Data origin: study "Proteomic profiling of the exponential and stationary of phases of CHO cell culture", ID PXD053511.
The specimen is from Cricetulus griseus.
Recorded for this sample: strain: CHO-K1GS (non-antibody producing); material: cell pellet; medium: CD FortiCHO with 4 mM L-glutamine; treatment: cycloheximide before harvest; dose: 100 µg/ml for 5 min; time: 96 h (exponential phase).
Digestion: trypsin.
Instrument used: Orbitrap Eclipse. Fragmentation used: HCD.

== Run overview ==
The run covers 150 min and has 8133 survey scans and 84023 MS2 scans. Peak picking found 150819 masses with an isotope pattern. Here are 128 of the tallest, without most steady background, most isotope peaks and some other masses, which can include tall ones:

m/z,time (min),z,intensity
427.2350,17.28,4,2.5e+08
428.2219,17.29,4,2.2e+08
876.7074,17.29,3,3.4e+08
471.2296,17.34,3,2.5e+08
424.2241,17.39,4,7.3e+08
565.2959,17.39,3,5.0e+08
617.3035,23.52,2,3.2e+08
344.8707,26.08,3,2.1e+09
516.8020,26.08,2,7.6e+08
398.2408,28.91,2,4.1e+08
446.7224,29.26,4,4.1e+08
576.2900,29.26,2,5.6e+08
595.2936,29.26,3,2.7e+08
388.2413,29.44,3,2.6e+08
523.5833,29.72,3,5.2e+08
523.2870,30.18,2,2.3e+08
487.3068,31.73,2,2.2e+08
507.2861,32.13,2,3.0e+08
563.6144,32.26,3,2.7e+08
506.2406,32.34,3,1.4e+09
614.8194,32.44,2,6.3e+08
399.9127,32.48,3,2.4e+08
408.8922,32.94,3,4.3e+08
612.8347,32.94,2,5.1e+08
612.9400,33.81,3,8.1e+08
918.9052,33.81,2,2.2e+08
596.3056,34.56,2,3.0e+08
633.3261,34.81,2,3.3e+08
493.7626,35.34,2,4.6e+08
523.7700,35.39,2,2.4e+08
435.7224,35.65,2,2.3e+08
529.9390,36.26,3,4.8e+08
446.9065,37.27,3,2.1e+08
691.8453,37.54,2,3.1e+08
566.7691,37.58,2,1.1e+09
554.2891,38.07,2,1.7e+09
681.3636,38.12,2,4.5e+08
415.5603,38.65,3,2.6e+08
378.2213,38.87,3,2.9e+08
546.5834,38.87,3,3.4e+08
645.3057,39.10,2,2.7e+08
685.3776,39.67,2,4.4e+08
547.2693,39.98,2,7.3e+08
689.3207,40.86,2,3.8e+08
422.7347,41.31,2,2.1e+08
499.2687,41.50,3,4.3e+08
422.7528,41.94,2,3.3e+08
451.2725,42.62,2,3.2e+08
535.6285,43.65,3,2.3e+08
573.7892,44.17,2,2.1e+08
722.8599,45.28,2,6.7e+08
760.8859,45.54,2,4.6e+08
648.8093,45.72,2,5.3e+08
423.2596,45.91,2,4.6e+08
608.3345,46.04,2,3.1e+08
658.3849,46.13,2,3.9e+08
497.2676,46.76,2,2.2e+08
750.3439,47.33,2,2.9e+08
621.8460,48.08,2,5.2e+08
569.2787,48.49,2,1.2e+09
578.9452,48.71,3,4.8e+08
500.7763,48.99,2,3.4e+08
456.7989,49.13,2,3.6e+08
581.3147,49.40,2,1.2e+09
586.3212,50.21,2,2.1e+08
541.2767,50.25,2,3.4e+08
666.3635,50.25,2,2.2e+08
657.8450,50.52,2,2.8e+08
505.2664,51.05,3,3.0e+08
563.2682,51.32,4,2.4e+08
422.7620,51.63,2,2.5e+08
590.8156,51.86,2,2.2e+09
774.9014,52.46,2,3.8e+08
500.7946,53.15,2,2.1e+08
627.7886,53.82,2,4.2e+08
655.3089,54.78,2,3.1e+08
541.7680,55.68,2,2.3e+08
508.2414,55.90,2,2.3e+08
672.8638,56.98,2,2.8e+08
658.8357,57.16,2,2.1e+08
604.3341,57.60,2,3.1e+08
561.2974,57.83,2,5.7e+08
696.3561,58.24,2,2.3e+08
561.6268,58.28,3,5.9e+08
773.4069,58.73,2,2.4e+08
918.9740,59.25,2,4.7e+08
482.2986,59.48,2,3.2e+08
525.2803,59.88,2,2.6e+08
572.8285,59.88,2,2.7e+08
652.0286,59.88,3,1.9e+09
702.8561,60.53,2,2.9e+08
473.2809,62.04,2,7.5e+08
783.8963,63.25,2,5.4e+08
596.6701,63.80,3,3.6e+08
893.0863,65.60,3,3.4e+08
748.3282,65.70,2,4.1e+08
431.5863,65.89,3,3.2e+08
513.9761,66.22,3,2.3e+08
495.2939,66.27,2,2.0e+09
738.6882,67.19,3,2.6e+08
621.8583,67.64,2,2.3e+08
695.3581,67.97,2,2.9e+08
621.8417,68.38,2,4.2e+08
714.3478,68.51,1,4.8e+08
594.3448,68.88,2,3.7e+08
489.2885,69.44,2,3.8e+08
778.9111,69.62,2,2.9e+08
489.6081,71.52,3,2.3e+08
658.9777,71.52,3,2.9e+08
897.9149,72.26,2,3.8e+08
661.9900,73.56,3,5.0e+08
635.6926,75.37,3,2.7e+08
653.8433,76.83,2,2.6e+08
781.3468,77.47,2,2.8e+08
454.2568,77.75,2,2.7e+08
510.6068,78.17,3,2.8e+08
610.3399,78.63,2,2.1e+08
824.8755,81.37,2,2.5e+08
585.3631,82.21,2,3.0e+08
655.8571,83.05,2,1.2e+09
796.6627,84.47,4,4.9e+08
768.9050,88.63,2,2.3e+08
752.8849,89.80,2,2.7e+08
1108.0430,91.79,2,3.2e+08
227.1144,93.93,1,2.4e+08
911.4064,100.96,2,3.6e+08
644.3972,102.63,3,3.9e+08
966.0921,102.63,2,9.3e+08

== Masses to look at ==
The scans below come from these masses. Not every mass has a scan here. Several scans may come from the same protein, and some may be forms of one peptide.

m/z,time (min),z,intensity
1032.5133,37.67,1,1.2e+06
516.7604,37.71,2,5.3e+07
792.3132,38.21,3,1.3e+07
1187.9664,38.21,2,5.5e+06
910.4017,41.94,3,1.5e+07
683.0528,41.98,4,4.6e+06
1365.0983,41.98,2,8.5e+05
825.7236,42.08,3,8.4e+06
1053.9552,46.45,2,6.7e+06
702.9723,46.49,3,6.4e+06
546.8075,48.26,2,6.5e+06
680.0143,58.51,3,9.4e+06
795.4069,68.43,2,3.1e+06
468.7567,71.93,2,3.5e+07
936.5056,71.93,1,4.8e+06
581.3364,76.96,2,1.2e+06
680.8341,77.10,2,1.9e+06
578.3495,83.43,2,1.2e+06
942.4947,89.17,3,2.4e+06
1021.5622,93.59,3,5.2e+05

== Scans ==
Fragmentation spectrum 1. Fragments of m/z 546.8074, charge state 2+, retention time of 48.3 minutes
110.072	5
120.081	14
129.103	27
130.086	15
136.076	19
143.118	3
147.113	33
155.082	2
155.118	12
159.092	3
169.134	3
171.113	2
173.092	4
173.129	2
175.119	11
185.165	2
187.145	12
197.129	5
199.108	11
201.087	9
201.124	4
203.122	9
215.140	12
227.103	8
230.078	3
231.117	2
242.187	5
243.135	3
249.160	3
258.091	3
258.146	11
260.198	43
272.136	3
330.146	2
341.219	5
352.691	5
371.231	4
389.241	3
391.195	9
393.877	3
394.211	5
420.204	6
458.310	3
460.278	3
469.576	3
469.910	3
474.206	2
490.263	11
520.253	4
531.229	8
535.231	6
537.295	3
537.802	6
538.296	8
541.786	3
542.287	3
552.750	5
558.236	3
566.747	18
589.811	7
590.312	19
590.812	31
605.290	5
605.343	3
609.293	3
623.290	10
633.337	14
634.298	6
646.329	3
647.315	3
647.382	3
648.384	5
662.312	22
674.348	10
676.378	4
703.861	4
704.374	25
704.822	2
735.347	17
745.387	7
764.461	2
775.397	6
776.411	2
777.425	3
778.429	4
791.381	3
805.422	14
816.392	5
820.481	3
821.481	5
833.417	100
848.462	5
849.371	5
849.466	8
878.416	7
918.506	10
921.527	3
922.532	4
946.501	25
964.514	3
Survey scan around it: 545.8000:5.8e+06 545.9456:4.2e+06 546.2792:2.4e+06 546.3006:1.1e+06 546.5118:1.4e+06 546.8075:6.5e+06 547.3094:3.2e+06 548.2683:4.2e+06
Labelled peaks: y1 +K = 147.113 | y2 +L = 260.198 | y3 +E = 389.241 | y4 +A = 460.278 | y7 +FTL = 821.481 | b2 +RD = 272.136 | b4 +FT = 520.253 | b5 +L = 633.337 | b6 +A = 704.374 | b6++ = 352.691 | b7 +E = 833.417 | b8 +L = 946.501 | y1-H2O = 129.103 | y1-NH3 = 130.086 | y2-H2O = 242.187 | y3-H2O = 371.231 | b7-NH3 = 816.392 | a5 = 605.343 | a6 = 676.378 | a7 = 805.422 | a8 = 918.506 | p-H2O++ = 537.802 | p-NH3++ = 538.296 | immonium F = 120.081
Shortlist:
1) RDFTLAELK 0.99
From: Membrane-associated progesterone receptor component 1 (Pgrmc1, A0A3L7H5N7)

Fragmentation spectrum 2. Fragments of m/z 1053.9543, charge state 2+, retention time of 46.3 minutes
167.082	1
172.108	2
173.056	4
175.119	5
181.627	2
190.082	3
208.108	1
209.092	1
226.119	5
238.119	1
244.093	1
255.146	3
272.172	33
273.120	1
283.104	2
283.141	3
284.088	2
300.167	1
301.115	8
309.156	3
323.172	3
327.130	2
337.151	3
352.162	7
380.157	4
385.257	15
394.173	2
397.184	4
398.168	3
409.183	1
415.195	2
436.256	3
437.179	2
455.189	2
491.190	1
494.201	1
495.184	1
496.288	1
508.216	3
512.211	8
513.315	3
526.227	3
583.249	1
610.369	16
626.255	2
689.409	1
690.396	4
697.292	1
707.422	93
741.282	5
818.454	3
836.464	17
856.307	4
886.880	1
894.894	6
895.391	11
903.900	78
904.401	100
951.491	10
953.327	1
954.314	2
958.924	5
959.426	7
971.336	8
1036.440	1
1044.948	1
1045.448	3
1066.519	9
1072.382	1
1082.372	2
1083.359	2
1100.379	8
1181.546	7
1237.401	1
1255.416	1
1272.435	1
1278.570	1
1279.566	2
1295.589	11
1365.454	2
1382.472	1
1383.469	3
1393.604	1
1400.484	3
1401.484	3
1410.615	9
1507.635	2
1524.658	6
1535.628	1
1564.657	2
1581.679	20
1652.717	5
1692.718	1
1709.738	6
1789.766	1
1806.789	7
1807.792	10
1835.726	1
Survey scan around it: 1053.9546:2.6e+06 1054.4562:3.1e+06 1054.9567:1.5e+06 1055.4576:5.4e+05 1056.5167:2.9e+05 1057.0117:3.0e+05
Labelled peaks: y1 +R = 175.119 | y2 +P = 272.172 | y3 +L = 385.257 | y4 +Q = 513.315 | y5 +P = 610.369 | y6 +P = 707.422 | y7 +E = 836.464 | y8 +D = 951.491 | y9 +D = 1066.519 | y10 +D = 1181.546 | y11 +N = 1295.589 | y12 +D = 1410.615 | y13 +N = 1524.658 | y14 +G = 1581.679 | y15 +A = 1652.717 | y16 +G = 1709.738 | y17 +P = 1806.789 | y17++ = 903.900 | b2 +GD = 173.056 | b3 +Q = 301.115 | b4 +P = 398.168 | b5 +G = 455.189 | b6 +A = 526.227 | b7 +G = 583.249 | b8 +N = 697.292 | b14 = 1400.484 | b18 = 1835.726 | y2-NH3 = 255.146 | y4-NH3 = 496.288 | y6-NH3 = 690.396 | y7-H2O = 818.454 | y11-NH3 = 1278.570 | y13-NH3 = 1507.635 | y14-NH3 = 1564.657 | y16-NH3 = 1692.718 | y17-NH3 = 1789.766 | y17-H2O++ = 894.894 | y17-NH3++ = 895.391 | y18-H2O++ = 958.924 | b3-H2O = 283.104 | b3-NH3 = 284.088 | b4-H2O = 380.157 | b5-H2O = 437.179 | b6-H2O = 508.216 | b14-H2O = 1382.472 | b14-NH3 = 1383.469 | a3 = 273.120 | p-H2O++ = 1044.948 | p-NH3++ = 1045.448 | internal QP = 226.119 | internal DQ = 244.093 | internal QPG = 283.141 | internal PPQ = 323.172 | internal PGAGN = 397.184 | internal PPQL = 436.256 | internal PGAGND = 512.211 | y17++ M+1 = 904.401 | y18-H2O++ M+1 = 959.426 | y11-NH3 M+1 = 1279.566 | b14 M+1 = 1401.484 | y17 M+1 = 1807.792
Shortlist:
1) GDQPGAGNDNDDDEPPQLPR 0.99
From: Membrane-associated progesterone receptor component 1 (Pgrmc1, A0A3L7H5N7)

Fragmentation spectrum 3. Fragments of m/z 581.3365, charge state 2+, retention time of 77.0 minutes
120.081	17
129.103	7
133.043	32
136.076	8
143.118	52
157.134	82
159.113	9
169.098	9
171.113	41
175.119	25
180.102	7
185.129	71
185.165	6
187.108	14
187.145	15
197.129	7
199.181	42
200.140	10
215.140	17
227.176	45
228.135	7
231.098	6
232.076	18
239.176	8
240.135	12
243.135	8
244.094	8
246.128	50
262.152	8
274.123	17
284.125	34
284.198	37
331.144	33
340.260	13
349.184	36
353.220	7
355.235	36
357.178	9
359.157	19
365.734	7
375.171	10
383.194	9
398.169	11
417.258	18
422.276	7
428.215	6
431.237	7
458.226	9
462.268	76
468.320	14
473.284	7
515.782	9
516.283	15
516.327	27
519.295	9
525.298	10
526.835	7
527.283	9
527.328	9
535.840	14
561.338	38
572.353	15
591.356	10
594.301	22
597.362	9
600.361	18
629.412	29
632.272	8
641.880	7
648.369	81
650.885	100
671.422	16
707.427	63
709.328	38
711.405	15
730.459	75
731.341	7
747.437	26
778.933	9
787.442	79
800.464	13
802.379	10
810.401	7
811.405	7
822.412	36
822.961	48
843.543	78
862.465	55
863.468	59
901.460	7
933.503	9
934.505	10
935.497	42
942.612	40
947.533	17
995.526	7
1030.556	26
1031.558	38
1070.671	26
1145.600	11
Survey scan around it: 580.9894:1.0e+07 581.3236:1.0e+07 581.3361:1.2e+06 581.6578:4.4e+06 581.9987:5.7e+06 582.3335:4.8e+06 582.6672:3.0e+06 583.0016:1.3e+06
Labelled peaks: y1 +R = 175.119 | y4 +AAN = 431.237 | y5 +Y = 594.301 | y6 +D = 709.328 | y7 +L = 822.412 | y8 +L = 935.497 | b2 +LL = 227.176 | b3 +L = 340.260 | y9-NH3 = 1031.558 | y9-NH3++ = 516.283 | a2 = 199.181 | immonium Y = 136.076
Shortlist:
1) LLLLDYAANR 0.99
From: Plexin-A1 (Plxna1, A0A9J7GHU8)
Looks chimeric with: AIVAIENPADVSVISSR (3+, m/z 580.99): b2 = 185.129 | y2 = 262.152 | b3 = 284.198 | y3 = 349.184 | b4 = 355.235 | y4 = 462.268 | b5 = 468.320 | y5 = 561.338 | b6 = 597.362 | y6 = 648.369 | b7 = 711.405 | y7 = 747.437 | y8 = 862.465 | y9 = 933.503 | y10 = 1030.556

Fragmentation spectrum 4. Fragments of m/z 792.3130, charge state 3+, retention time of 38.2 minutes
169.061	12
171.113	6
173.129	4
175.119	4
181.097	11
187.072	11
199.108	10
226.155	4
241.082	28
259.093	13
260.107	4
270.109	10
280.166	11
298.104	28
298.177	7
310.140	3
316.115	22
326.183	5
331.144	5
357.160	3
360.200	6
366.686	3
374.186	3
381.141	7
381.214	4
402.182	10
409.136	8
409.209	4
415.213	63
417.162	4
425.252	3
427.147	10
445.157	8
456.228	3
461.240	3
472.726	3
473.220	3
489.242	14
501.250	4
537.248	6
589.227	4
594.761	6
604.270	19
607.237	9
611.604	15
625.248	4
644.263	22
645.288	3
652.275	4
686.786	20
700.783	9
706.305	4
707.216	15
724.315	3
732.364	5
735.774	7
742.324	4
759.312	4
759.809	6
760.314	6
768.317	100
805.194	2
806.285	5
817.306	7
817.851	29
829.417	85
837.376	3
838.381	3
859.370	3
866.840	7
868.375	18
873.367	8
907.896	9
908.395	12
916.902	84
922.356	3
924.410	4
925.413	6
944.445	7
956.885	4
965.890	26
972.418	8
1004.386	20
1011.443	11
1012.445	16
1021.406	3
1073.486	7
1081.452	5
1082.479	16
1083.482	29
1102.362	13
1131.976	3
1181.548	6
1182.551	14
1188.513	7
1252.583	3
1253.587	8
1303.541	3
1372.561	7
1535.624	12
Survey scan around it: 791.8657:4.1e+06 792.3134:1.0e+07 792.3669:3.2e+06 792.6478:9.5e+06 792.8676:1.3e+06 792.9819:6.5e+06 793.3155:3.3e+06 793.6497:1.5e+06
Labelled peaks: y1 +R = 175.119 | y3 +NA = 360.200 | y4 +E = 489.242 | y5 +D = 604.270 | y6 +K = 732.364 | y6++ = 366.686 | y7 +P = 829.417 | y7++ = 415.213 | y8 +D = 944.445 | y8++ = 472.726 | y9 +E = 1073.486 | y9++ = 537.248 | y10 +D = 1188.513 | y10++ = 594.761 | y11 +D = 1303.541 | y11++ = 652.275 | y12++ +S(+79.97) = 735.774 | y13++ +Y = 817.306 | y14++ +V = 866.840 | y16++ +PT = 965.890 | b2 +EG = 187.072 | b3 +E = 316.115 | b4 +E = 445.157 | b7 +PTV = 742.324 | y12-H3PO4 = 1372.561 | y12-H3PO4++ = 686.786 | y13-H3PO4 = 1535.624 | y13-H3PO4++ = 768.317 | y14-H3PO4++ = 817.851 | y15-H3PO4++ = 868.375 | y16-H3PO4++ = 916.902 | y16-H2O++ = 956.885 | y17-H2O++ = 1021.406 | b2-H2O = 169.061 | b3-H2O = 298.104 | b4-H2O = 427.147 | b6-H2O = 625.248 | b7-H2O = 724.315 | a4 = 417.162 | internal PT-CO = 171.113 | internal PT-H2O = 181.097 | internal PT = 199.108 | internal PK = 226.155 | internal EE-H2O = 241.082 | internal EE = 259.093 | internal PTV-H2O = 280.166 | internal PTV = 298.177 | internal PTVY = 461.240
Shortlist:
1) EGEEPTVYS(+79.97)DDEDPKDENAR 0.99
From: Membrane-associated progesterone receptor component 1 (Pgrmc1, A0A3L7H5N7)

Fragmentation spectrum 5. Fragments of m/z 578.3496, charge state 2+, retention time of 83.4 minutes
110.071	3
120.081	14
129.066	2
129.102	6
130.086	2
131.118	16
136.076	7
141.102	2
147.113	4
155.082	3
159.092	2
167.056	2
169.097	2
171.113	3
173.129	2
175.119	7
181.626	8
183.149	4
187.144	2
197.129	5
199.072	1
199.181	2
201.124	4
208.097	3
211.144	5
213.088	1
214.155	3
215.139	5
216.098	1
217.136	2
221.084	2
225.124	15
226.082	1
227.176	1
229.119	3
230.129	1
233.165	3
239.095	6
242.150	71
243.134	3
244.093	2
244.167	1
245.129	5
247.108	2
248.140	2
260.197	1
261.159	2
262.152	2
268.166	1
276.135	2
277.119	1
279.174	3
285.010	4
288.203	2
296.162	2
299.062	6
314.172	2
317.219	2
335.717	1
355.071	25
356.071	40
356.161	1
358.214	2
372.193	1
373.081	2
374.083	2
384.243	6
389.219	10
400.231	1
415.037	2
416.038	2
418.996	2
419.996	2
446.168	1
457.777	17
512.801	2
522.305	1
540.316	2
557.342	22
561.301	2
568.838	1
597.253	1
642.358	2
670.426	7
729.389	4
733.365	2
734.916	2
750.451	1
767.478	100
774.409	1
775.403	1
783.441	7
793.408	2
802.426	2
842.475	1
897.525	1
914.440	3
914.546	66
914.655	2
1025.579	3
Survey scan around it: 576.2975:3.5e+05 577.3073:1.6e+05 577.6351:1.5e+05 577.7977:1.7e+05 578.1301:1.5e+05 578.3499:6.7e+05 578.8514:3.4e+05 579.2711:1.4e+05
Labelled peaks: y1 +R = 175.119 | y2 +L = 288.203 | y5 +PTA = 557.342 | y5++ = 279.174 | y6 +L = 670.426 | y6++ = 335.717 | y7 +P = 767.478 | y7++ = 384.243 | y8 +F = 914.546 | y8++ = 457.777 | b2 +LQ = 242.150 | b3 +F = 389.219 | y5-NH3 = 540.316 | y7-NH3 = 750.451 | y8-NH3 = 897.525 | y9-NH3 = 1025.579 | y9-H2O++ = 512.801 | b2-NH3 = 225.124 | b3-NH3 = 372.193 | a2 = 214.155 | internal PL-CO = 183.149 | internal PL = 211.144 | internal FP-CO = 217.136 | internal FP = 245.129 | internal QF-CO = 248.140 | internal QF = 276.135 | internal FPL = 358.214 | immonium F = 120.081
Shortlist:
1) LQFPLPTALR 0.99
From: Galactokinase (I79_014328, G3HTU8)

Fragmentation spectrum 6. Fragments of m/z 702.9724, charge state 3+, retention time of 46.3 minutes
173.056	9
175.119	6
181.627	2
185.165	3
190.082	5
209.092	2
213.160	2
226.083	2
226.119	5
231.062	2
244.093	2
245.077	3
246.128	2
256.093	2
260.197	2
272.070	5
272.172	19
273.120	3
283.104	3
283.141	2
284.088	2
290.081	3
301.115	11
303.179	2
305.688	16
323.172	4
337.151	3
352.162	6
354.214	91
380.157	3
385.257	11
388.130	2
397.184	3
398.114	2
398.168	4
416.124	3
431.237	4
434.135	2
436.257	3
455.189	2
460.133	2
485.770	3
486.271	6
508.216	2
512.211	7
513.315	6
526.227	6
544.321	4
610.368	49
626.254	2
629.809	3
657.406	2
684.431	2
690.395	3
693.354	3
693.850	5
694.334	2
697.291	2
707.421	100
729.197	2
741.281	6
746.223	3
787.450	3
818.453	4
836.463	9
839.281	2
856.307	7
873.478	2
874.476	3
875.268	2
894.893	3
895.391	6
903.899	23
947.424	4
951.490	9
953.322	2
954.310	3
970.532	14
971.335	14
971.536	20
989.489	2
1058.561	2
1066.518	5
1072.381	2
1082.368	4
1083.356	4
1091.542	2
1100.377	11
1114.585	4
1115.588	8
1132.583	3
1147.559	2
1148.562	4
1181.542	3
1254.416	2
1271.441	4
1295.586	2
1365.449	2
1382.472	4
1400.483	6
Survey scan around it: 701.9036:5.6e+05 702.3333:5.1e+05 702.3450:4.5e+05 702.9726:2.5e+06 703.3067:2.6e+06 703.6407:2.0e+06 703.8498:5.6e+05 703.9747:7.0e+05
The same neutral mass as scan 2, at another charge and at about the same time. The peaks in common include scan 2's y5, y6, y7, y8, y9, y10, y11 and y17++.
Labelled peaks: y1 +R = 175.119 | y2 +P = 272.172 | y3 +L = 385.257 | y4 +Q = 513.315 | y5 +P = 610.368 | y5++ = 305.688 | y6 +P = 707.421 | y6++ = 354.214 | y7 +E = 836.463 | y8 +D = 951.490 | y9 +D = 1066.518 | y10 +D = 1181.542 | y11 +N = 1295.586 | y17++ = 903.899 | b2 +GD = 173.056 | b3 +Q = 301.115 | b4 +P = 398.168 | b5 +G = 455.189 | b6 +A = 526.227 | b8 +GN = 697.291 | b13 = 1271.441 | b14 +E = 1400.483 | y6-NH3 = 690.395 | y7-H2O = 818.453 | y17-H2O++ = 894.893 | y17-NH3++ = 895.391 | b3-H2O = 283.104 | b3-NH3 = 284.088 | b4-H2O = 380.157 | b6-H2O = 508.216 | b13-NH3 = 1254.416 | b14-H2O = 1382.472 | a3 = 273.120 | internal QP = 226.119 | internal DD = 231.062 | internal DQ = 244.093 | internal DE = 245.077 | internal QPG = 283.141 | internal PPQ = 323.172 | internal PGAGN = 397.184 | internal PPQL = 436.257 | internal DNDD = 460.133 | internal PGAGND = 512.211
Shortlist:
1) GDQPGAGNDNDDDEPPQLPR 0.99
From: Membrane-associated progesterone receptor component 1 (Pgrmc1, A0A3L7H5N7)
Looks chimeric with: EC(+57.02)GSPSELLQQR (2+, m/z 702.33): b2 = 290.081 | y2 = 303.179 | y3 = 431.237 | b4 = 434.135 | y4 = 544.321 | y5 = 657.406 | y7 = 873.478 | y8 = 970.532 | y10 = 1114.585

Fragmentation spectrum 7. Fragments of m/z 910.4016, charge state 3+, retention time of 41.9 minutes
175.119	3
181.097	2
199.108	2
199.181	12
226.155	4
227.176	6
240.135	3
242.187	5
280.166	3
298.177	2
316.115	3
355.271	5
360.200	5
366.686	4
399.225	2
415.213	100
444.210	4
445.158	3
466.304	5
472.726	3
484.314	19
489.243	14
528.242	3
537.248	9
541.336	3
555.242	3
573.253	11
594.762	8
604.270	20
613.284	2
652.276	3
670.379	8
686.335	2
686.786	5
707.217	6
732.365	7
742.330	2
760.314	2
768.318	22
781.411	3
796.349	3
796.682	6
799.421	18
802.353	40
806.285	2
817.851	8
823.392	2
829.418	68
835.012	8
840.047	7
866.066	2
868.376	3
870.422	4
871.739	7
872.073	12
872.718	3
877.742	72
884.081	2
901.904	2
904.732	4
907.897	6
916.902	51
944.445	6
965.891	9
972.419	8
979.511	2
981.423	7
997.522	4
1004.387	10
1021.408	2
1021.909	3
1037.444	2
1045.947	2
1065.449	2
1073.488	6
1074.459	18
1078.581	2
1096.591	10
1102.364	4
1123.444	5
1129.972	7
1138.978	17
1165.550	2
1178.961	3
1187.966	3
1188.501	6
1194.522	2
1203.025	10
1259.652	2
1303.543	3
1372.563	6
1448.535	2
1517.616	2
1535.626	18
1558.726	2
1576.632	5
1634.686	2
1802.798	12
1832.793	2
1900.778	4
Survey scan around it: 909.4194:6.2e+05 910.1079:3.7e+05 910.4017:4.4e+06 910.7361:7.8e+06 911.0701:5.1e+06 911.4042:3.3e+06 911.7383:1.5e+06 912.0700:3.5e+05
Against scan 4, this peptide measures about 354.27 Da heavier. Recurring here: scan 4's y8, y8++, y9, y9++, y10++, y11, y11++ and y16++. Moved by the same mass: that scan's b2 to 541.336 (b5 here), b3 to 670.379 (b6 here), b4 to 799.421 (b7 here), b7 to 1096.591 (b10 here).
Labelled peaks: y1 +R = 175.119 | y3 +NA = 360.200 | y4 +E = 489.243 | y5 +D = 604.270 | y6 +K = 732.365 | y6++ = 366.686 | y7 +P = 829.418 | y7++ = 415.213 | y8 +D = 944.445 | y8++ = 472.726 | y9 +E = 1073.488 | y9++ = 537.248 | y10++ +D = 594.762 | y11 +D = 1303.543 | y11++ = 652.276 | y16++ = 965.891 | y19++ +GEE = 1123.444 | y20++ +E = 1187.966 | y21+++ +K = 835.012 | b2 +LL = 227.176 | b3 +K = 355.271 | b4 +E = 484.314 | b5 +G = 541.336 | b6 +E = 670.379 | b7 +E = 799.421 | b9 +PT = 997.522 | b10 +V = 1096.591 | b11 +Y = 1259.652 | b16 = 1900.778 | y9-H2O++ = 528.242 | y12-H3PO4 = 1372.563 | y12-H3PO4++ = 686.786 | y13-H3PO4 = 1535.626 | y13-H3PO4++ = 768.318 | y14-H3PO4 = 1634.686 | y14-H3PO4++ = 817.851 | y15-H3PO4++ = 868.376 | y16-H3PO4 = 1832.793 | y16-H3PO4++ = 916.902 | y17-H3PO4++ = 981.423 | y17-H2O++ = 1021.408 | y18-H3PO4++ = 1045.947 | y19-H3PO4++ = 1074.459 | y20-H3PO4++ = 1138.978 | y20-H2O++ = 1178.961 | y21-H3PO4++ = 1203.025 | b4-H2O = 466.304 | b7-H2O = 781.411 | b9-H2O = 979.511 | b10-H2O = 1078.581 | b14-H3PO4 = 1558.726 | b16-H3PO4 = 1802.798 | b16-H3PO4++ = 901.904 | a2 = 199.181 | p-H3PO4+++ = 877.742 | p-NH3+++ = 904.732 | internal PT-H2O = 181.097 | internal PT = 199.108 | internal PK = 226.155 | internal LK = 242.187 | internal PTV-H2O = 280.166 | internal PTV = 298.177 | internal EGE = 316.115 | internal KEGE = 444.210 | internal EGEE = 445.158 | y17-H2O++ M+1 = 1021.909
Shortlist:
1) LLKEGEEPTVYS(+79.97)DDEDPKDENAR 0.99
From: Membrane-associated progesterone receptor component 1 (Pgrmc1, A0A3L7H5N7)

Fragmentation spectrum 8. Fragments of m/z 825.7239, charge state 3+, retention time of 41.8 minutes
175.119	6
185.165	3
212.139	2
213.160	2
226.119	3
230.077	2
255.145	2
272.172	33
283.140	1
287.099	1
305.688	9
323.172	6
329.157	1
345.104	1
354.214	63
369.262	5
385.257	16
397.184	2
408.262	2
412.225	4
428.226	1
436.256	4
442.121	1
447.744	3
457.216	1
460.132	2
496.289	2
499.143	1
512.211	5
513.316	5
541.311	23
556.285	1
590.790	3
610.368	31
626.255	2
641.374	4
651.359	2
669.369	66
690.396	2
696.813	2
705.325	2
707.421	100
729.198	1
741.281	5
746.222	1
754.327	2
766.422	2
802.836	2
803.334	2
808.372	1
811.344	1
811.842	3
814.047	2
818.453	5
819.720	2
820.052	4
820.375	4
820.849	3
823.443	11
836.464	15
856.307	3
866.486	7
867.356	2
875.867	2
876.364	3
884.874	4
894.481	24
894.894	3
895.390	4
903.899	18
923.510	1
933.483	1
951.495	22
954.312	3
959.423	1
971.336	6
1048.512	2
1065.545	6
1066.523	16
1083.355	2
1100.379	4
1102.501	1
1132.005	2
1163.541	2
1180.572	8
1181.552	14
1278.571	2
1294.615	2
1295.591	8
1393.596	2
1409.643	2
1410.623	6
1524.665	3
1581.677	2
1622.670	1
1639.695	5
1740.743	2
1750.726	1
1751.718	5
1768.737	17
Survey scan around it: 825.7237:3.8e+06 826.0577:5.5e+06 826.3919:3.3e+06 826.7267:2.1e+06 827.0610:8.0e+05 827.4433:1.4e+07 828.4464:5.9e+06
Against scan 6, this peptide measures about 368.25 Da heavier. The peaks in common include that scan's y5++, y6, y6++, y7, y9, y10, y11 and y17++. Shifted by that mass: that scan's b2 to 541.311 (b5 here), b3 to 669.369 (b6 here), b4 to 766.422 (b7 here), b5 to 823.443 (b8 here), b6 to 894.481 (b9 here).
Labelled peaks: y1 +R = 175.119 | y2 +P = 272.172 | y3 +L = 385.257 | y4 +Q = 513.316 | y5 +P = 610.368 | y5++ = 305.688 | y6 +P = 707.421 | y6++ = 354.214 | y7 +E = 836.464 | y9 +DD = 1066.523 | y10 +D = 1181.552 | y11 +N = 1295.591 | y12 +D = 1410.623 | y14 +GN = 1581.677 | y17++ +PGA = 903.899 | y21++ = 1132.005 | b2 +IV = 213.160 | b3 +R = 369.262 | b5 +GD = 541.311 | b6 +Q = 669.369 | b7 +P = 766.422 | b8 +G = 823.443 | b8++ = 412.225 | b9 +A = 894.481 | b9++ = 447.744 | b10 +G = 951.495 | b11 +N = 1065.545 | b12 +D = 1180.572 | b12++ = 590.790 | b13 +N = 1294.615 | b14 +D = 1409.643 | b14++ = 705.325 | b15 +D = 1524.665 | b16 +D = 1639.695 | b17 +E = 1768.737 | b17++ = 884.874 | b21++ = 1102.501 | y2-NH3 = 255.145 | y4-NH3 = 496.289 | y6-NH3 = 690.396 | y7-H2O = 818.453 | y11-NH3 = 1278.571 | y12-NH3 = 1393.596 | y17-H2O++ = 894.894 | y17-NH3++ = 895.390 | y18-NH3++ = 959.423 | b6-H2O = 651.359 | b10-H2O = 933.483 | b11-NH3 = 1048.512 | b12-NH3 = 1163.541 | b14-NH3++ = 696.813 | b15-NH3++ = 754.327 | b16-NH3 = 1622.670 | b16-H2O++ = 811.344 | b16-NH3++ = 811.842 | b17-H2O = 1750.726 | b17-NH3 = 1751.718 | b17-H2O++ = 875.867 | b17-NH3++ = 876.364 | a2 = 185.165 | a6 = 641.374 | a9 = 866.486 | a10 = 923.510 | a17 = 1740.743 | p-H2O+++ = 819.720 | p-NH3+++ = 820.052 | internal QP = 226.119 | internal ND = 230.077 | internal QPG = 283.140 | internal GND = 287.099 | internal PPQ = 323.172 | internal RGD = 329.157 | internal DND = 345.104 | internal PGAGN = 397.184 | internal VRGD = 428.226 | internal PPQL = 436.256 | internal RGDQ = 457.216 | internal DNDD = 460.132 | internal PGAGND = 512.211
Shortlist:
1) IVRGDQPGAGNDNDDDEPPQLPR 0.99
From: Membrane-associated progesterone receptor component 1 (Pgrmc1, A0A3L7H5N7)

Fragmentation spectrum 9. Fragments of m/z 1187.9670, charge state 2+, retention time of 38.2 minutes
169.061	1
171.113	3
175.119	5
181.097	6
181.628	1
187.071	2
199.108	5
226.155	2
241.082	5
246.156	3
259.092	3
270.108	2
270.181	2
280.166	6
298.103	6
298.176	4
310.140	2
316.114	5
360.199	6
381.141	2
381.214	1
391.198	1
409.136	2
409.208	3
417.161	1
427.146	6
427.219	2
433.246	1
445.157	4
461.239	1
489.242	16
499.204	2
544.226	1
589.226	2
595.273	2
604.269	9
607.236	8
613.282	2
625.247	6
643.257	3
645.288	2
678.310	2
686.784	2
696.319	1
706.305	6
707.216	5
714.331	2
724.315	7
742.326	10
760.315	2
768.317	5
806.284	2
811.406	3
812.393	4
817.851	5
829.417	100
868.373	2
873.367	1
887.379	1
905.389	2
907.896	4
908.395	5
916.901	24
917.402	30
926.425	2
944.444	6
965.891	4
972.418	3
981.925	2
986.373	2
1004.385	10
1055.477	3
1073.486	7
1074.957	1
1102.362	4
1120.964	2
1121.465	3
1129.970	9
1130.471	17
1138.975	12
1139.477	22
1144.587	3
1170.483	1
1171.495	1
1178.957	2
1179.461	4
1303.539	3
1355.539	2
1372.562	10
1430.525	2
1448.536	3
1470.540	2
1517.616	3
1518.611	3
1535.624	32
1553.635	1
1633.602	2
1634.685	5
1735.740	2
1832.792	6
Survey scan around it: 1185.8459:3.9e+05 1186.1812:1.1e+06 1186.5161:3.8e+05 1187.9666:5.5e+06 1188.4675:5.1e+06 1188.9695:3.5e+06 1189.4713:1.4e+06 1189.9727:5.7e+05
The same neutral mass as scan 4, at another charge and at about the same time. Shared peaks include scan 4's y3, y4, y5, y7, y8, y9, y11 and y16++.
Labelled peaks: y1 +R = 175.119 | y2 +A = 246.156 | y3 +N = 360.199 | y4 +E = 489.242 | y5 +D = 604.269 | y7 +PK = 829.417 | y8 +D = 944.444 | y9 +E = 1073.486 | y11 +DD = 1303.539 | y12 +S(+79.97) = 1470.540 | y13 +Y = 1633.602 | y16++ +PTV = 965.891 | b2 +EG = 187.071 | b3 +E = 316.114 | b4 +E = 445.157 | b6 +PT = 643.257 | b7 +V = 742.326 | b8 +Y = 905.389 | y7-H2O = 811.406 | y7-NH3 = 812.393 | y8-H2O = 926.425 | y9-H2O = 1055.477 | y10-NH3 = 1171.495 | y12-H3PO4 = 1372.562 | y12-H3PO4++ = 686.784 | y13-H3PO4 = 1535.624 | y13-H3PO4++ = 768.317 | y14-H3PO4 = 1634.685 | y14-H3PO4++ = 817.851 | y15-H3PO4 = 1735.740 | y15-H3PO4++ = 868.373 | y16-H3PO4 = 1832.792 | y16-H3PO4++ = 916.901 | b2-H2O = 169.061 | b3-H2O = 298.103 | b4-H2O = 427.146 | b6-H2O = 625.247 | b7-H2O = 724.315 | b8-H2O = 887.379 | b13-H3PO4 = 1448.536 | a4 = 417.161 | a7 = 714.331 | p-H3PO4++ = 1138.975 | p-H2O++ = 1178.957 | p-NH3++ = 1179.461 | internal PT-CO = 171.113 | internal PT-H2O = 181.097 | internal PT = 199.108 | internal PK = 226.155 | internal EE-H2O = 241.082 | internal EE = 259.092 | internal PTV-H2O = 280.166 | internal PTV = 298.176 | internal EPTV = 427.219 | internal PTVY = 461.239 | y16-H3PO4++ M+1 = 917.402 | p-H3PO4++ M+1 = 1139.477
Shortlist:
1) EGEEPTVYS(+79.97)DDEDPKDENAR 0.99
From: Membrane-associated progesterone receptor component 1 (Pgrmc1, A0A3L7H5N7)

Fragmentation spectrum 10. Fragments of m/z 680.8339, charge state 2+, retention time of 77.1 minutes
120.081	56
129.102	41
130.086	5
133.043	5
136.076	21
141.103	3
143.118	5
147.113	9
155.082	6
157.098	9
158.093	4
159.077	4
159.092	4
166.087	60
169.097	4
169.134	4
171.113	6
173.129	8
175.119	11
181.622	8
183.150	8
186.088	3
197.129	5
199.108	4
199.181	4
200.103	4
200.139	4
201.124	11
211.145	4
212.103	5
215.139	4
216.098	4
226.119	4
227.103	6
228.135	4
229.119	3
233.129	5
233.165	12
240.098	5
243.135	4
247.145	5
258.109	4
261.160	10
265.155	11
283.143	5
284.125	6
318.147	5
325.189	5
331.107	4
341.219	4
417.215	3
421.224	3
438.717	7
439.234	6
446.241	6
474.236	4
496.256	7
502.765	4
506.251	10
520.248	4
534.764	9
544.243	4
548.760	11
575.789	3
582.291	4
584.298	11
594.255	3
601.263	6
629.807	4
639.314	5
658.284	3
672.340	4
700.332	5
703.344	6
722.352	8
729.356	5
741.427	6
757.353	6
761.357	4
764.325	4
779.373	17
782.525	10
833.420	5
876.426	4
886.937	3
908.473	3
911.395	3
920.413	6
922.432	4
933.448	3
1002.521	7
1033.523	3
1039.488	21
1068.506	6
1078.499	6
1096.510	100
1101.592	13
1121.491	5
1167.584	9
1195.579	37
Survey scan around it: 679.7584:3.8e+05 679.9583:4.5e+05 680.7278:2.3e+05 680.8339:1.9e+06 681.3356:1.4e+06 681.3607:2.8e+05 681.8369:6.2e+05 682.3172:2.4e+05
Labelled peaks: y1 +F = 166.087 | y2 +V = 265.155 | y5 +PYG = 582.291 | y6 +G = 639.314 | y9 +GPE = 922.432 | b3 +KFY = 439.234 | b4 +G = 496.256 | b6 +PE = 722.352 | b7 +G = 779.373 | b8 +P = 876.426 | b8++ = 438.717 | b9 +Y = 1039.488 | b9++ = 520.248 | b10 +G = 1096.510 | b10++ = 548.760 | b11 +V = 1195.579 | y2-H2O = 247.145 | b3-H2O = 421.224 | b7-H2O = 761.357 | b10-H2O = 1078.499 | a11 = 1167.584 | internal GV-CO = 129.102 | internal GP = 155.082 | internal GV = 157.098 | internal PE-CO = 199.108 | internal PE = 227.103 | internal GPE = 284.125 | internal YGP = 318.147 | internal PYGV = 417.215 | internal PEGPY = 544.243 | internal PEGPYG = 601.263 | immonium F = 120.081 | immonium Y = 136.076
Shortlist:
1) KFYGPEGPYGVF 0.99
From: Membrane-associated progesterone receptor component 1 (Pgrmc1, A0A3L7H5N7)

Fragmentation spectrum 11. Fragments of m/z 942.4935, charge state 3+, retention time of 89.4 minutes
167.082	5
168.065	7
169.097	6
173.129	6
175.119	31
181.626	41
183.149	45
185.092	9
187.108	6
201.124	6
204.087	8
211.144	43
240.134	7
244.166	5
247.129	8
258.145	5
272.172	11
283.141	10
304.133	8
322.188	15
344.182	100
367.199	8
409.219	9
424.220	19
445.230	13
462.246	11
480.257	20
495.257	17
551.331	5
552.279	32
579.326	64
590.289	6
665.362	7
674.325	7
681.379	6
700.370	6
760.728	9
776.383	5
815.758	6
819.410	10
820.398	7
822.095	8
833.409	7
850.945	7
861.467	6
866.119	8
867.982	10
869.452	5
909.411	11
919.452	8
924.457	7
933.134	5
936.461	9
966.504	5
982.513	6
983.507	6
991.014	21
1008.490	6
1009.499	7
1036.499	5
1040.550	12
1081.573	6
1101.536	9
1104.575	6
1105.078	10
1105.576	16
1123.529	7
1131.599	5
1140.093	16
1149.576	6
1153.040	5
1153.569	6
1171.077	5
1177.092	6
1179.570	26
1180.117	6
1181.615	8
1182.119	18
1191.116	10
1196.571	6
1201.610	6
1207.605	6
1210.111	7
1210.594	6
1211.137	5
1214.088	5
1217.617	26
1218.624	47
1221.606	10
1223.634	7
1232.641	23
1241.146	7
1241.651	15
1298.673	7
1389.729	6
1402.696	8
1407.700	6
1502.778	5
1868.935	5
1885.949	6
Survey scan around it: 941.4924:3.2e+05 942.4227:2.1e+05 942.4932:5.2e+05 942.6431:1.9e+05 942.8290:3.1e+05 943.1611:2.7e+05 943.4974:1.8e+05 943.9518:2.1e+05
Labelled peaks: nothing assigned
Shortlist: not identified

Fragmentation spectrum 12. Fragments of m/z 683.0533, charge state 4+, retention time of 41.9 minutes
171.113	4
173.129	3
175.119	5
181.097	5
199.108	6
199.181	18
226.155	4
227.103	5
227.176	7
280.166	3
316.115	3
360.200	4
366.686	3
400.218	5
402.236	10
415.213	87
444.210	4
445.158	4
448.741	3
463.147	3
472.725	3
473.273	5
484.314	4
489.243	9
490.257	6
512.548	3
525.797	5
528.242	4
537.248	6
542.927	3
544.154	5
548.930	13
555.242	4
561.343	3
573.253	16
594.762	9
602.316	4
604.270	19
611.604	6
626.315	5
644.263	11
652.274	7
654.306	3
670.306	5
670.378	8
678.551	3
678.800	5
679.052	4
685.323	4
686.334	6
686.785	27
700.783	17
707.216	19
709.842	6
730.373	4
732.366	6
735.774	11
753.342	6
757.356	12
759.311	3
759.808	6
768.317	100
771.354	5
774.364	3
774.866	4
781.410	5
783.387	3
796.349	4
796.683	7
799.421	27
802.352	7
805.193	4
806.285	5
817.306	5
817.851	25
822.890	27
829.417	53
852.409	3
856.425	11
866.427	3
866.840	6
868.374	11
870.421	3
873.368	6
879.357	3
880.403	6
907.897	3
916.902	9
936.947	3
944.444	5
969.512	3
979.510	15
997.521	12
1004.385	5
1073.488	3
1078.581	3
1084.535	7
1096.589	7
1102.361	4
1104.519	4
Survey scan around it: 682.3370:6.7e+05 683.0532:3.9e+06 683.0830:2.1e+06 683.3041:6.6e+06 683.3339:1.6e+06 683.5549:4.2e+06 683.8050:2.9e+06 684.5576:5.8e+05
Same neutral mass as scan 7, at another charge and at about the same time. Shared peaks include that scan's y7, y7++, y8, y8++, y9, y9++, y10++ and y11++.
Labelled peaks: y1 +R = 175.119 | y3 +NA = 360.200 | y4 +E = 489.243 | y5 +D = 604.270 | y6 +K = 732.366 | y6++ = 366.686 | y7 +P = 829.417 | y7++ = 415.213 | y8 +D = 944.444 | y8++ = 472.725 | y9 +E = 1073.488 | y9++ = 537.248 | y10++ +D = 594.762 | y11++ +D = 652.274 | y12++ +S(+79.97) = 735.774 | y13++ +Y = 817.306 | y14++ +V = 866.840 | y16+++ +PT = 644.263 | b2 +LL = 227.176 | b4 +KE = 484.314 | b6 +GE = 670.378 | b7 +E = 799.421 | b7++ = 400.218 | b8++ +P = 448.741 | b9 +T = 997.521 | b10 +V = 1096.589 | y9-H2O++ = 528.242 | y12-H3PO4++ = 686.785 | y13-H3PO4++ = 768.317 | y14-H3PO4++ = 817.851 | y15-H3PO4++ = 868.374 | y16-H3PO4++ = 916.902 | b7-H2O = 781.410 | b9-H2O = 979.510 | b9-H2O++ = 490.257 | b10-H2O = 1078.581 | a2 = 199.181 | p-H2O++++ = 678.551 | p-NH3++++ = 678.800 | internal PT-CO = 171.113 | internal PT-H2O = 181.097 | internal PT = 199.108 | internal PK = 226.155 | internal EP = 227.103 | internal EGE = 316.115 | internal KEGE = 444.210 | internal EGEE = 445.158 | p-NH3++++ M+1 = 679.052
Shortlist:
1) LLKEGEEPTVYS(+79.97)DDEDPKDENAR 0.99
From: Membrane-associated progesterone receptor component 1 (Pgrmc1, A0A3L7H5N7)

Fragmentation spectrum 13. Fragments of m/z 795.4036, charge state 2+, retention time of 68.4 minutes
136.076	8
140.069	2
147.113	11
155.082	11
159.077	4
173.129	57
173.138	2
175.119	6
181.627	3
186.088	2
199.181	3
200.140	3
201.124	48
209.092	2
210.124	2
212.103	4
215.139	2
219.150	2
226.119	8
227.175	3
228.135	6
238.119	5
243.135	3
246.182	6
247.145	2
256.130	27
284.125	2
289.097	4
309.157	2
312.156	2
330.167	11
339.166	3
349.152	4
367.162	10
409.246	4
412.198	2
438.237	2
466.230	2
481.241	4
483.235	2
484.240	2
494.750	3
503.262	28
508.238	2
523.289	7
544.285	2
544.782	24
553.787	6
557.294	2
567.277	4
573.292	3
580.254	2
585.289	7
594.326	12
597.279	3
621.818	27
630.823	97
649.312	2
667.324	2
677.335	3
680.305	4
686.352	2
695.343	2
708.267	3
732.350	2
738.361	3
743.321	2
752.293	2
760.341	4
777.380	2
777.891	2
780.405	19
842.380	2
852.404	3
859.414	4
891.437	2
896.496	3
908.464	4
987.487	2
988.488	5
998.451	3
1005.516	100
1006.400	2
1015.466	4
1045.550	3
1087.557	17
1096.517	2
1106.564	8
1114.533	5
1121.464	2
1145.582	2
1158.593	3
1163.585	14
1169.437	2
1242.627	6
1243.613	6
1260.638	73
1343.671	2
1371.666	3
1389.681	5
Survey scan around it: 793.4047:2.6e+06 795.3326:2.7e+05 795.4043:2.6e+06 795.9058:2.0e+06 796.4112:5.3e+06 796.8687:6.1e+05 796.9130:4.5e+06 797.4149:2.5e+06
Labelled peaks: y1 +K = 147.113 | y2 +V = 246.182 | y3 +Y = 409.246 | y4 +N = 523.289 | y5 +A = 594.326 | y6 +W = 780.405 | y7 +Q = 908.464 | y8 +P = 1005.516 | y8++ = 503.262 | y9 +T = 1106.564 | y9++ = 553.787 | y10 +G = 1163.585 | y11 +P = 1260.638 | y11++ = 630.823 | y12 +E = 1389.681 | y12++ = 695.343 | b2 +SL = 201.124 | b3 +E = 330.167 | b5 +PG = 484.240 | b6 +T = 585.289 | y7-NH3 = 891.437 | y8-NH3 = 988.488 | y8-NH3++ = 494.750 | y9-H2O++ = 544.782 | y10-H2O = 1145.582 | y10-H2O++ = 573.292 | y11-H2O = 1242.627 | y11-NH3 = 1243.613 | y11-H2O++ = 621.818 | y12-H2O = 1371.666 | b3-H2O = 312.156 | b5-H2O = 466.230 | b6-H2O = 567.277 | a2 = 173.129 | a6 = 557.294 | internal PG = 155.082 | internal GT = 159.077 | internal AN = 186.088 | internal LE-CO = 215.139 | internal PQ = 226.119 | internal PGT-H2O = 238.119 | internal LE = 243.135 | internal PGT = 256.130 | internal EPG = 284.125 | internal ANY = 349.152 | internal PQW = 412.198 | internal PGTPQ = 481.241 | internal PQWA = 483.235 | internal PQWAN = 597.279 | internal PGTPQW = 667.324 | internal PQWANY = 760.341 | immonium Y = 136.076
Shortlist:
1) SLEPGTPQWANYVK 0.99
From: Galactokinase (I79_014328, G3HTU8)

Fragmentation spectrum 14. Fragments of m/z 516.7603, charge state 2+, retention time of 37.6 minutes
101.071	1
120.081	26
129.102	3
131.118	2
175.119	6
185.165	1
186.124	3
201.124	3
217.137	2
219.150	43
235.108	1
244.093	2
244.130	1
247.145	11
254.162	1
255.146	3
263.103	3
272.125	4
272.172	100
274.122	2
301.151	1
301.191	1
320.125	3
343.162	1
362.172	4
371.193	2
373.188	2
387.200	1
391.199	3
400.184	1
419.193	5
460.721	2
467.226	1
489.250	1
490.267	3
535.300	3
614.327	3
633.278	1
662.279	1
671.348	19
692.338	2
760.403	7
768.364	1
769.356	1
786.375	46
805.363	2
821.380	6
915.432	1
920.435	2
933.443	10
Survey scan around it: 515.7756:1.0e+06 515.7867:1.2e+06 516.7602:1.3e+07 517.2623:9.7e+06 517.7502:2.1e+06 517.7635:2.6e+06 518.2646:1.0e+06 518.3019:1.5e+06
Labelled peaks: y1 +R = 175.119 | y2 +P = 272.172 | y3 +D = 387.200 | y5 +VQ = 614.327 | y6 +G = 671.348 | y7 +D = 786.375 | y8 +F = 933.443 | y8++ = 467.226 | b2 +VF = 247.145 | b3 +D = 362.172 | b4 +G = 419.193 | y2-H2O = 254.162 | y2-NH3 = 255.146 | y7-H2O = 768.364 | y7-NH3 = 769.356 | y8-H2O = 915.432 | a2 = 219.150 | a4 = 391.199 | internal FD-CO = 235.108 | internal QD = 244.093 | internal FD = 263.103 | internal DGV = 272.125 | internal FDG = 320.125 | internal VQD = 343.162 | internal DGVQ = 400.184 | immonium Q = 101.071 | immonium F = 120.081
Shortlist:
1) VFDGVQDPR 0.99
From: Membrane-associated progesterone receptor component 1 (Pgrmc1, A0A3L7H5N7)

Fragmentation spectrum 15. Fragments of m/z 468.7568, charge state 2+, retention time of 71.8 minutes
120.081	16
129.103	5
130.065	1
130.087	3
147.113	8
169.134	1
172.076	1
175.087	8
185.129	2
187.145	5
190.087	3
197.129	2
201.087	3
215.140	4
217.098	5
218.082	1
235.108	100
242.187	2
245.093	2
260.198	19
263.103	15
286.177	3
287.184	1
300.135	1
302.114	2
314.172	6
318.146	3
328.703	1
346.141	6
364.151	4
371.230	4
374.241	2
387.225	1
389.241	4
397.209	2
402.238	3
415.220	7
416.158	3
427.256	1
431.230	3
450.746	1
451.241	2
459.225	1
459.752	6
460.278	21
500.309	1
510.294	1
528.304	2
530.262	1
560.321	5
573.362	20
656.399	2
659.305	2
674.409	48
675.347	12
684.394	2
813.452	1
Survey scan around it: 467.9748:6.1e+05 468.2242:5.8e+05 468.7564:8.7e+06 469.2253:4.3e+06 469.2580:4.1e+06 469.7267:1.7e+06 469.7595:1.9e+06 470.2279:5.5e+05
Relative to scan 1, the neutral mass is about 156.10 Da lighter. The peaks in common include that scan's y1, y2, y3 and y4. Shifted by that mass: scan 1's b4 to 364.151 (b3 here).
Labelled peaks: y1 +K = 147.113 | y2 +L = 260.198 | y3 +E = 389.241 | y4 +A = 460.278 | y5 +L = 573.362 | y5++ = 287.184 | y6 +T = 674.409 | b2 +DF = 263.103 | b3 +T = 364.151 | y1-H2O = 129.103 | y1-NH3 = 130.087 | y2-H2O = 242.187 | y3-H2O = 371.230 | y6-H2O = 656.399 | y6-H2O++ = 328.703 | y7-H2O++ = 402.238 | b2-H2O = 245.093 | b3-H2O = 346.141 | b4-H2O = 459.225 | b5-H2O = 530.262 | b6-H2O = 659.305 | a2 = 235.108 | p-H2O++ = 459.752 | internal LA = 185.129 | internal TL-CO = 187.145 | internal TL-H2O = 197.129 | internal AE = 201.087 | internal TL = 215.140 | internal TLA = 286.177 | internal LAE = 314.172 | internal TLAE = 415.220 | internal LAEL = 427.256 | immonium F = 120.081
Shortlist:
1) DFTLAELK 0.99
From: Membrane-associated progesterone receptor component 1 (Pgrmc1, A0A3L7H5N7)

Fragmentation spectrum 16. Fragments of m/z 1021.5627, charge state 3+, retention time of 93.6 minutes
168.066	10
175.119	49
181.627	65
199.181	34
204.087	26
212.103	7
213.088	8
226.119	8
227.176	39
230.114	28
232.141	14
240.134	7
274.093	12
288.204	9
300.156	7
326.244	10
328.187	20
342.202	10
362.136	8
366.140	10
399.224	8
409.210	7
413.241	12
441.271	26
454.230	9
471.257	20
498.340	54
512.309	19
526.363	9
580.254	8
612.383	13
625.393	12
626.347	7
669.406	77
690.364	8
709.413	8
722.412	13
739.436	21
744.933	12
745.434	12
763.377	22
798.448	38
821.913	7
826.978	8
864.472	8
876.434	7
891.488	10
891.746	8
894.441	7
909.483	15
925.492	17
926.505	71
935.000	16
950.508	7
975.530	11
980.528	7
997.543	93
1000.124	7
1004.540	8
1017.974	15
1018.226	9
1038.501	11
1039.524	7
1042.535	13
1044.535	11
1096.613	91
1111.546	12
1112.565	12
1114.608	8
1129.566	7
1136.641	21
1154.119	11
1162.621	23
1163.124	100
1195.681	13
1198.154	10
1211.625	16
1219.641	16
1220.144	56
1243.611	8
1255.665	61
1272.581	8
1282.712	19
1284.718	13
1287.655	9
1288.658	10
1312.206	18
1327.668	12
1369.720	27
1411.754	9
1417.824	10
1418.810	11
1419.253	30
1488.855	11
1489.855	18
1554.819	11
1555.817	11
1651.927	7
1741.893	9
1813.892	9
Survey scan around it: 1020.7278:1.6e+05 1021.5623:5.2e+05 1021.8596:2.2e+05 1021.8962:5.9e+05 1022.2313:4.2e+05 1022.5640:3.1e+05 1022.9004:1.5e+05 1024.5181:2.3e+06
Labelled peaks: y1 +R = 175.119 | y2 +L = 288.204 | y4 +PI = 498.340 | y5 +N = 612.383 | y6 +G = 669.406 | y7 +E = 798.448 | y8 +Q = 926.505 | y9 +A = 997.543 | y10 +V = 1096.613 | y11 +V = 1195.681 | y12 +S = 1282.712 | y13 +E = 1411.754 | y22++ = 1162.621 | y23++ +N = 1219.641 | b2 +IL = 227.176 | b3 +V = 326.244 | b4 +D = 441.271 | b6 +LA = 625.393 | b7 +N = 739.436 | b11 = 1136.641 | b14 +PAL = 1417.824 | b14++ = 709.413 | b15 +A = 1488.855 | b15++ = 744.933 | b16 +Y = 1651.927 | y8-NH3 = 909.483 | y22-NH3++ = 1154.119 | b7-NH3 = 722.412 | b18-H2O++ = 925.492 | b19-NH3++ = 975.530 | a2 = 199.181 | internal NP = 212.103 | internal DLA = 300.156 | internal LVD = 328.187 | internal VDLA = 399.224 | b15++ M+1 = 745.434 | b15 M+1 = 1489.855
Shortlist:
1) ILVDLANPSGRPALAYESVVAQEGNPILR 0.98
From: Plexin-A1 (Plxna1, A0A9J7GHU8)

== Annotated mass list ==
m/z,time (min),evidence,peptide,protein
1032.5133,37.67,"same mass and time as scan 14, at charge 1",VFDGVQDPR,Pgrmc1
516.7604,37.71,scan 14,VFDGVQDPR,Pgrmc1
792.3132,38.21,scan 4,EGEEPTVYS(+79.97)DDEDPKDENAR,Pgrmc1
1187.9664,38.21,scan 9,EGEEPTVYS(+79.97)DDEDPKDENAR,Pgrmc1
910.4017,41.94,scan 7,LLKEGEEPTVYS(+79.97)DDEDPKDENAR,Pgrmc1
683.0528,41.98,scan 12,LLKEGEEPTVYS(+79.97)DDEDPKDENAR,Pgrmc1
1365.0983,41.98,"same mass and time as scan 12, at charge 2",LLKEGEEPTVYS(+79.97)DDEDPKDENAR,Pgrmc1
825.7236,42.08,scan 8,IVRGDQPGAGNDNDDDEPPQLPR,Pgrmc1
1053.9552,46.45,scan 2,GDQPGAGNDNDDDEPPQLPR,Pgrmc1
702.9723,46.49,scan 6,GDQPGAGNDNDDDEPPQLPR,Pgrmc1
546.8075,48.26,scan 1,RDFTLAELK,Pgrmc1
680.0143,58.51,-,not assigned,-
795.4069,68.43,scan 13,SLEPGTPQWANYVK,Galactokinase (G3HTU8)
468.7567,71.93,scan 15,DFTLAELK,Pgrmc1
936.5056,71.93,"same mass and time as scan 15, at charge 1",DFTLAELK,Pgrmc1
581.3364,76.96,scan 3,LLLLDYAANR,Plxna1
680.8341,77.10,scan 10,KFYGPEGPYGVF,Pgrmc1
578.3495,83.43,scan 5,LQFPLPTALR,Galactokinase (G3HTU8)
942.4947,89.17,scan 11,not assigned,-
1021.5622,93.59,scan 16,ILVDLANPSGRPALAYESVVAQEGNPILR,Plxna1

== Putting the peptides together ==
- Scans 1, 2, 4, 6, 7, 8, 9, 10, 12, 14 and 15: 8 peptides of Membrane-associated progesterone receptor component 1 (Pgrmc1, A0A3L7H5N7). These scans cover residues 45-67, 71-88, 105-116 and 170-192 of its 195 residues.
- Scans 3 and 16: 2 peptides of Plexin-A1 (Plxna1, A0A9J7GHU8). These scans cover residues 133-142 and 476-504 of its 1912 residues.
- Scans 5 and 13: 2 peptides of Galactokinase (I79_014328, G3HTU8). These scans cover residues 93-116 of its 397 residues.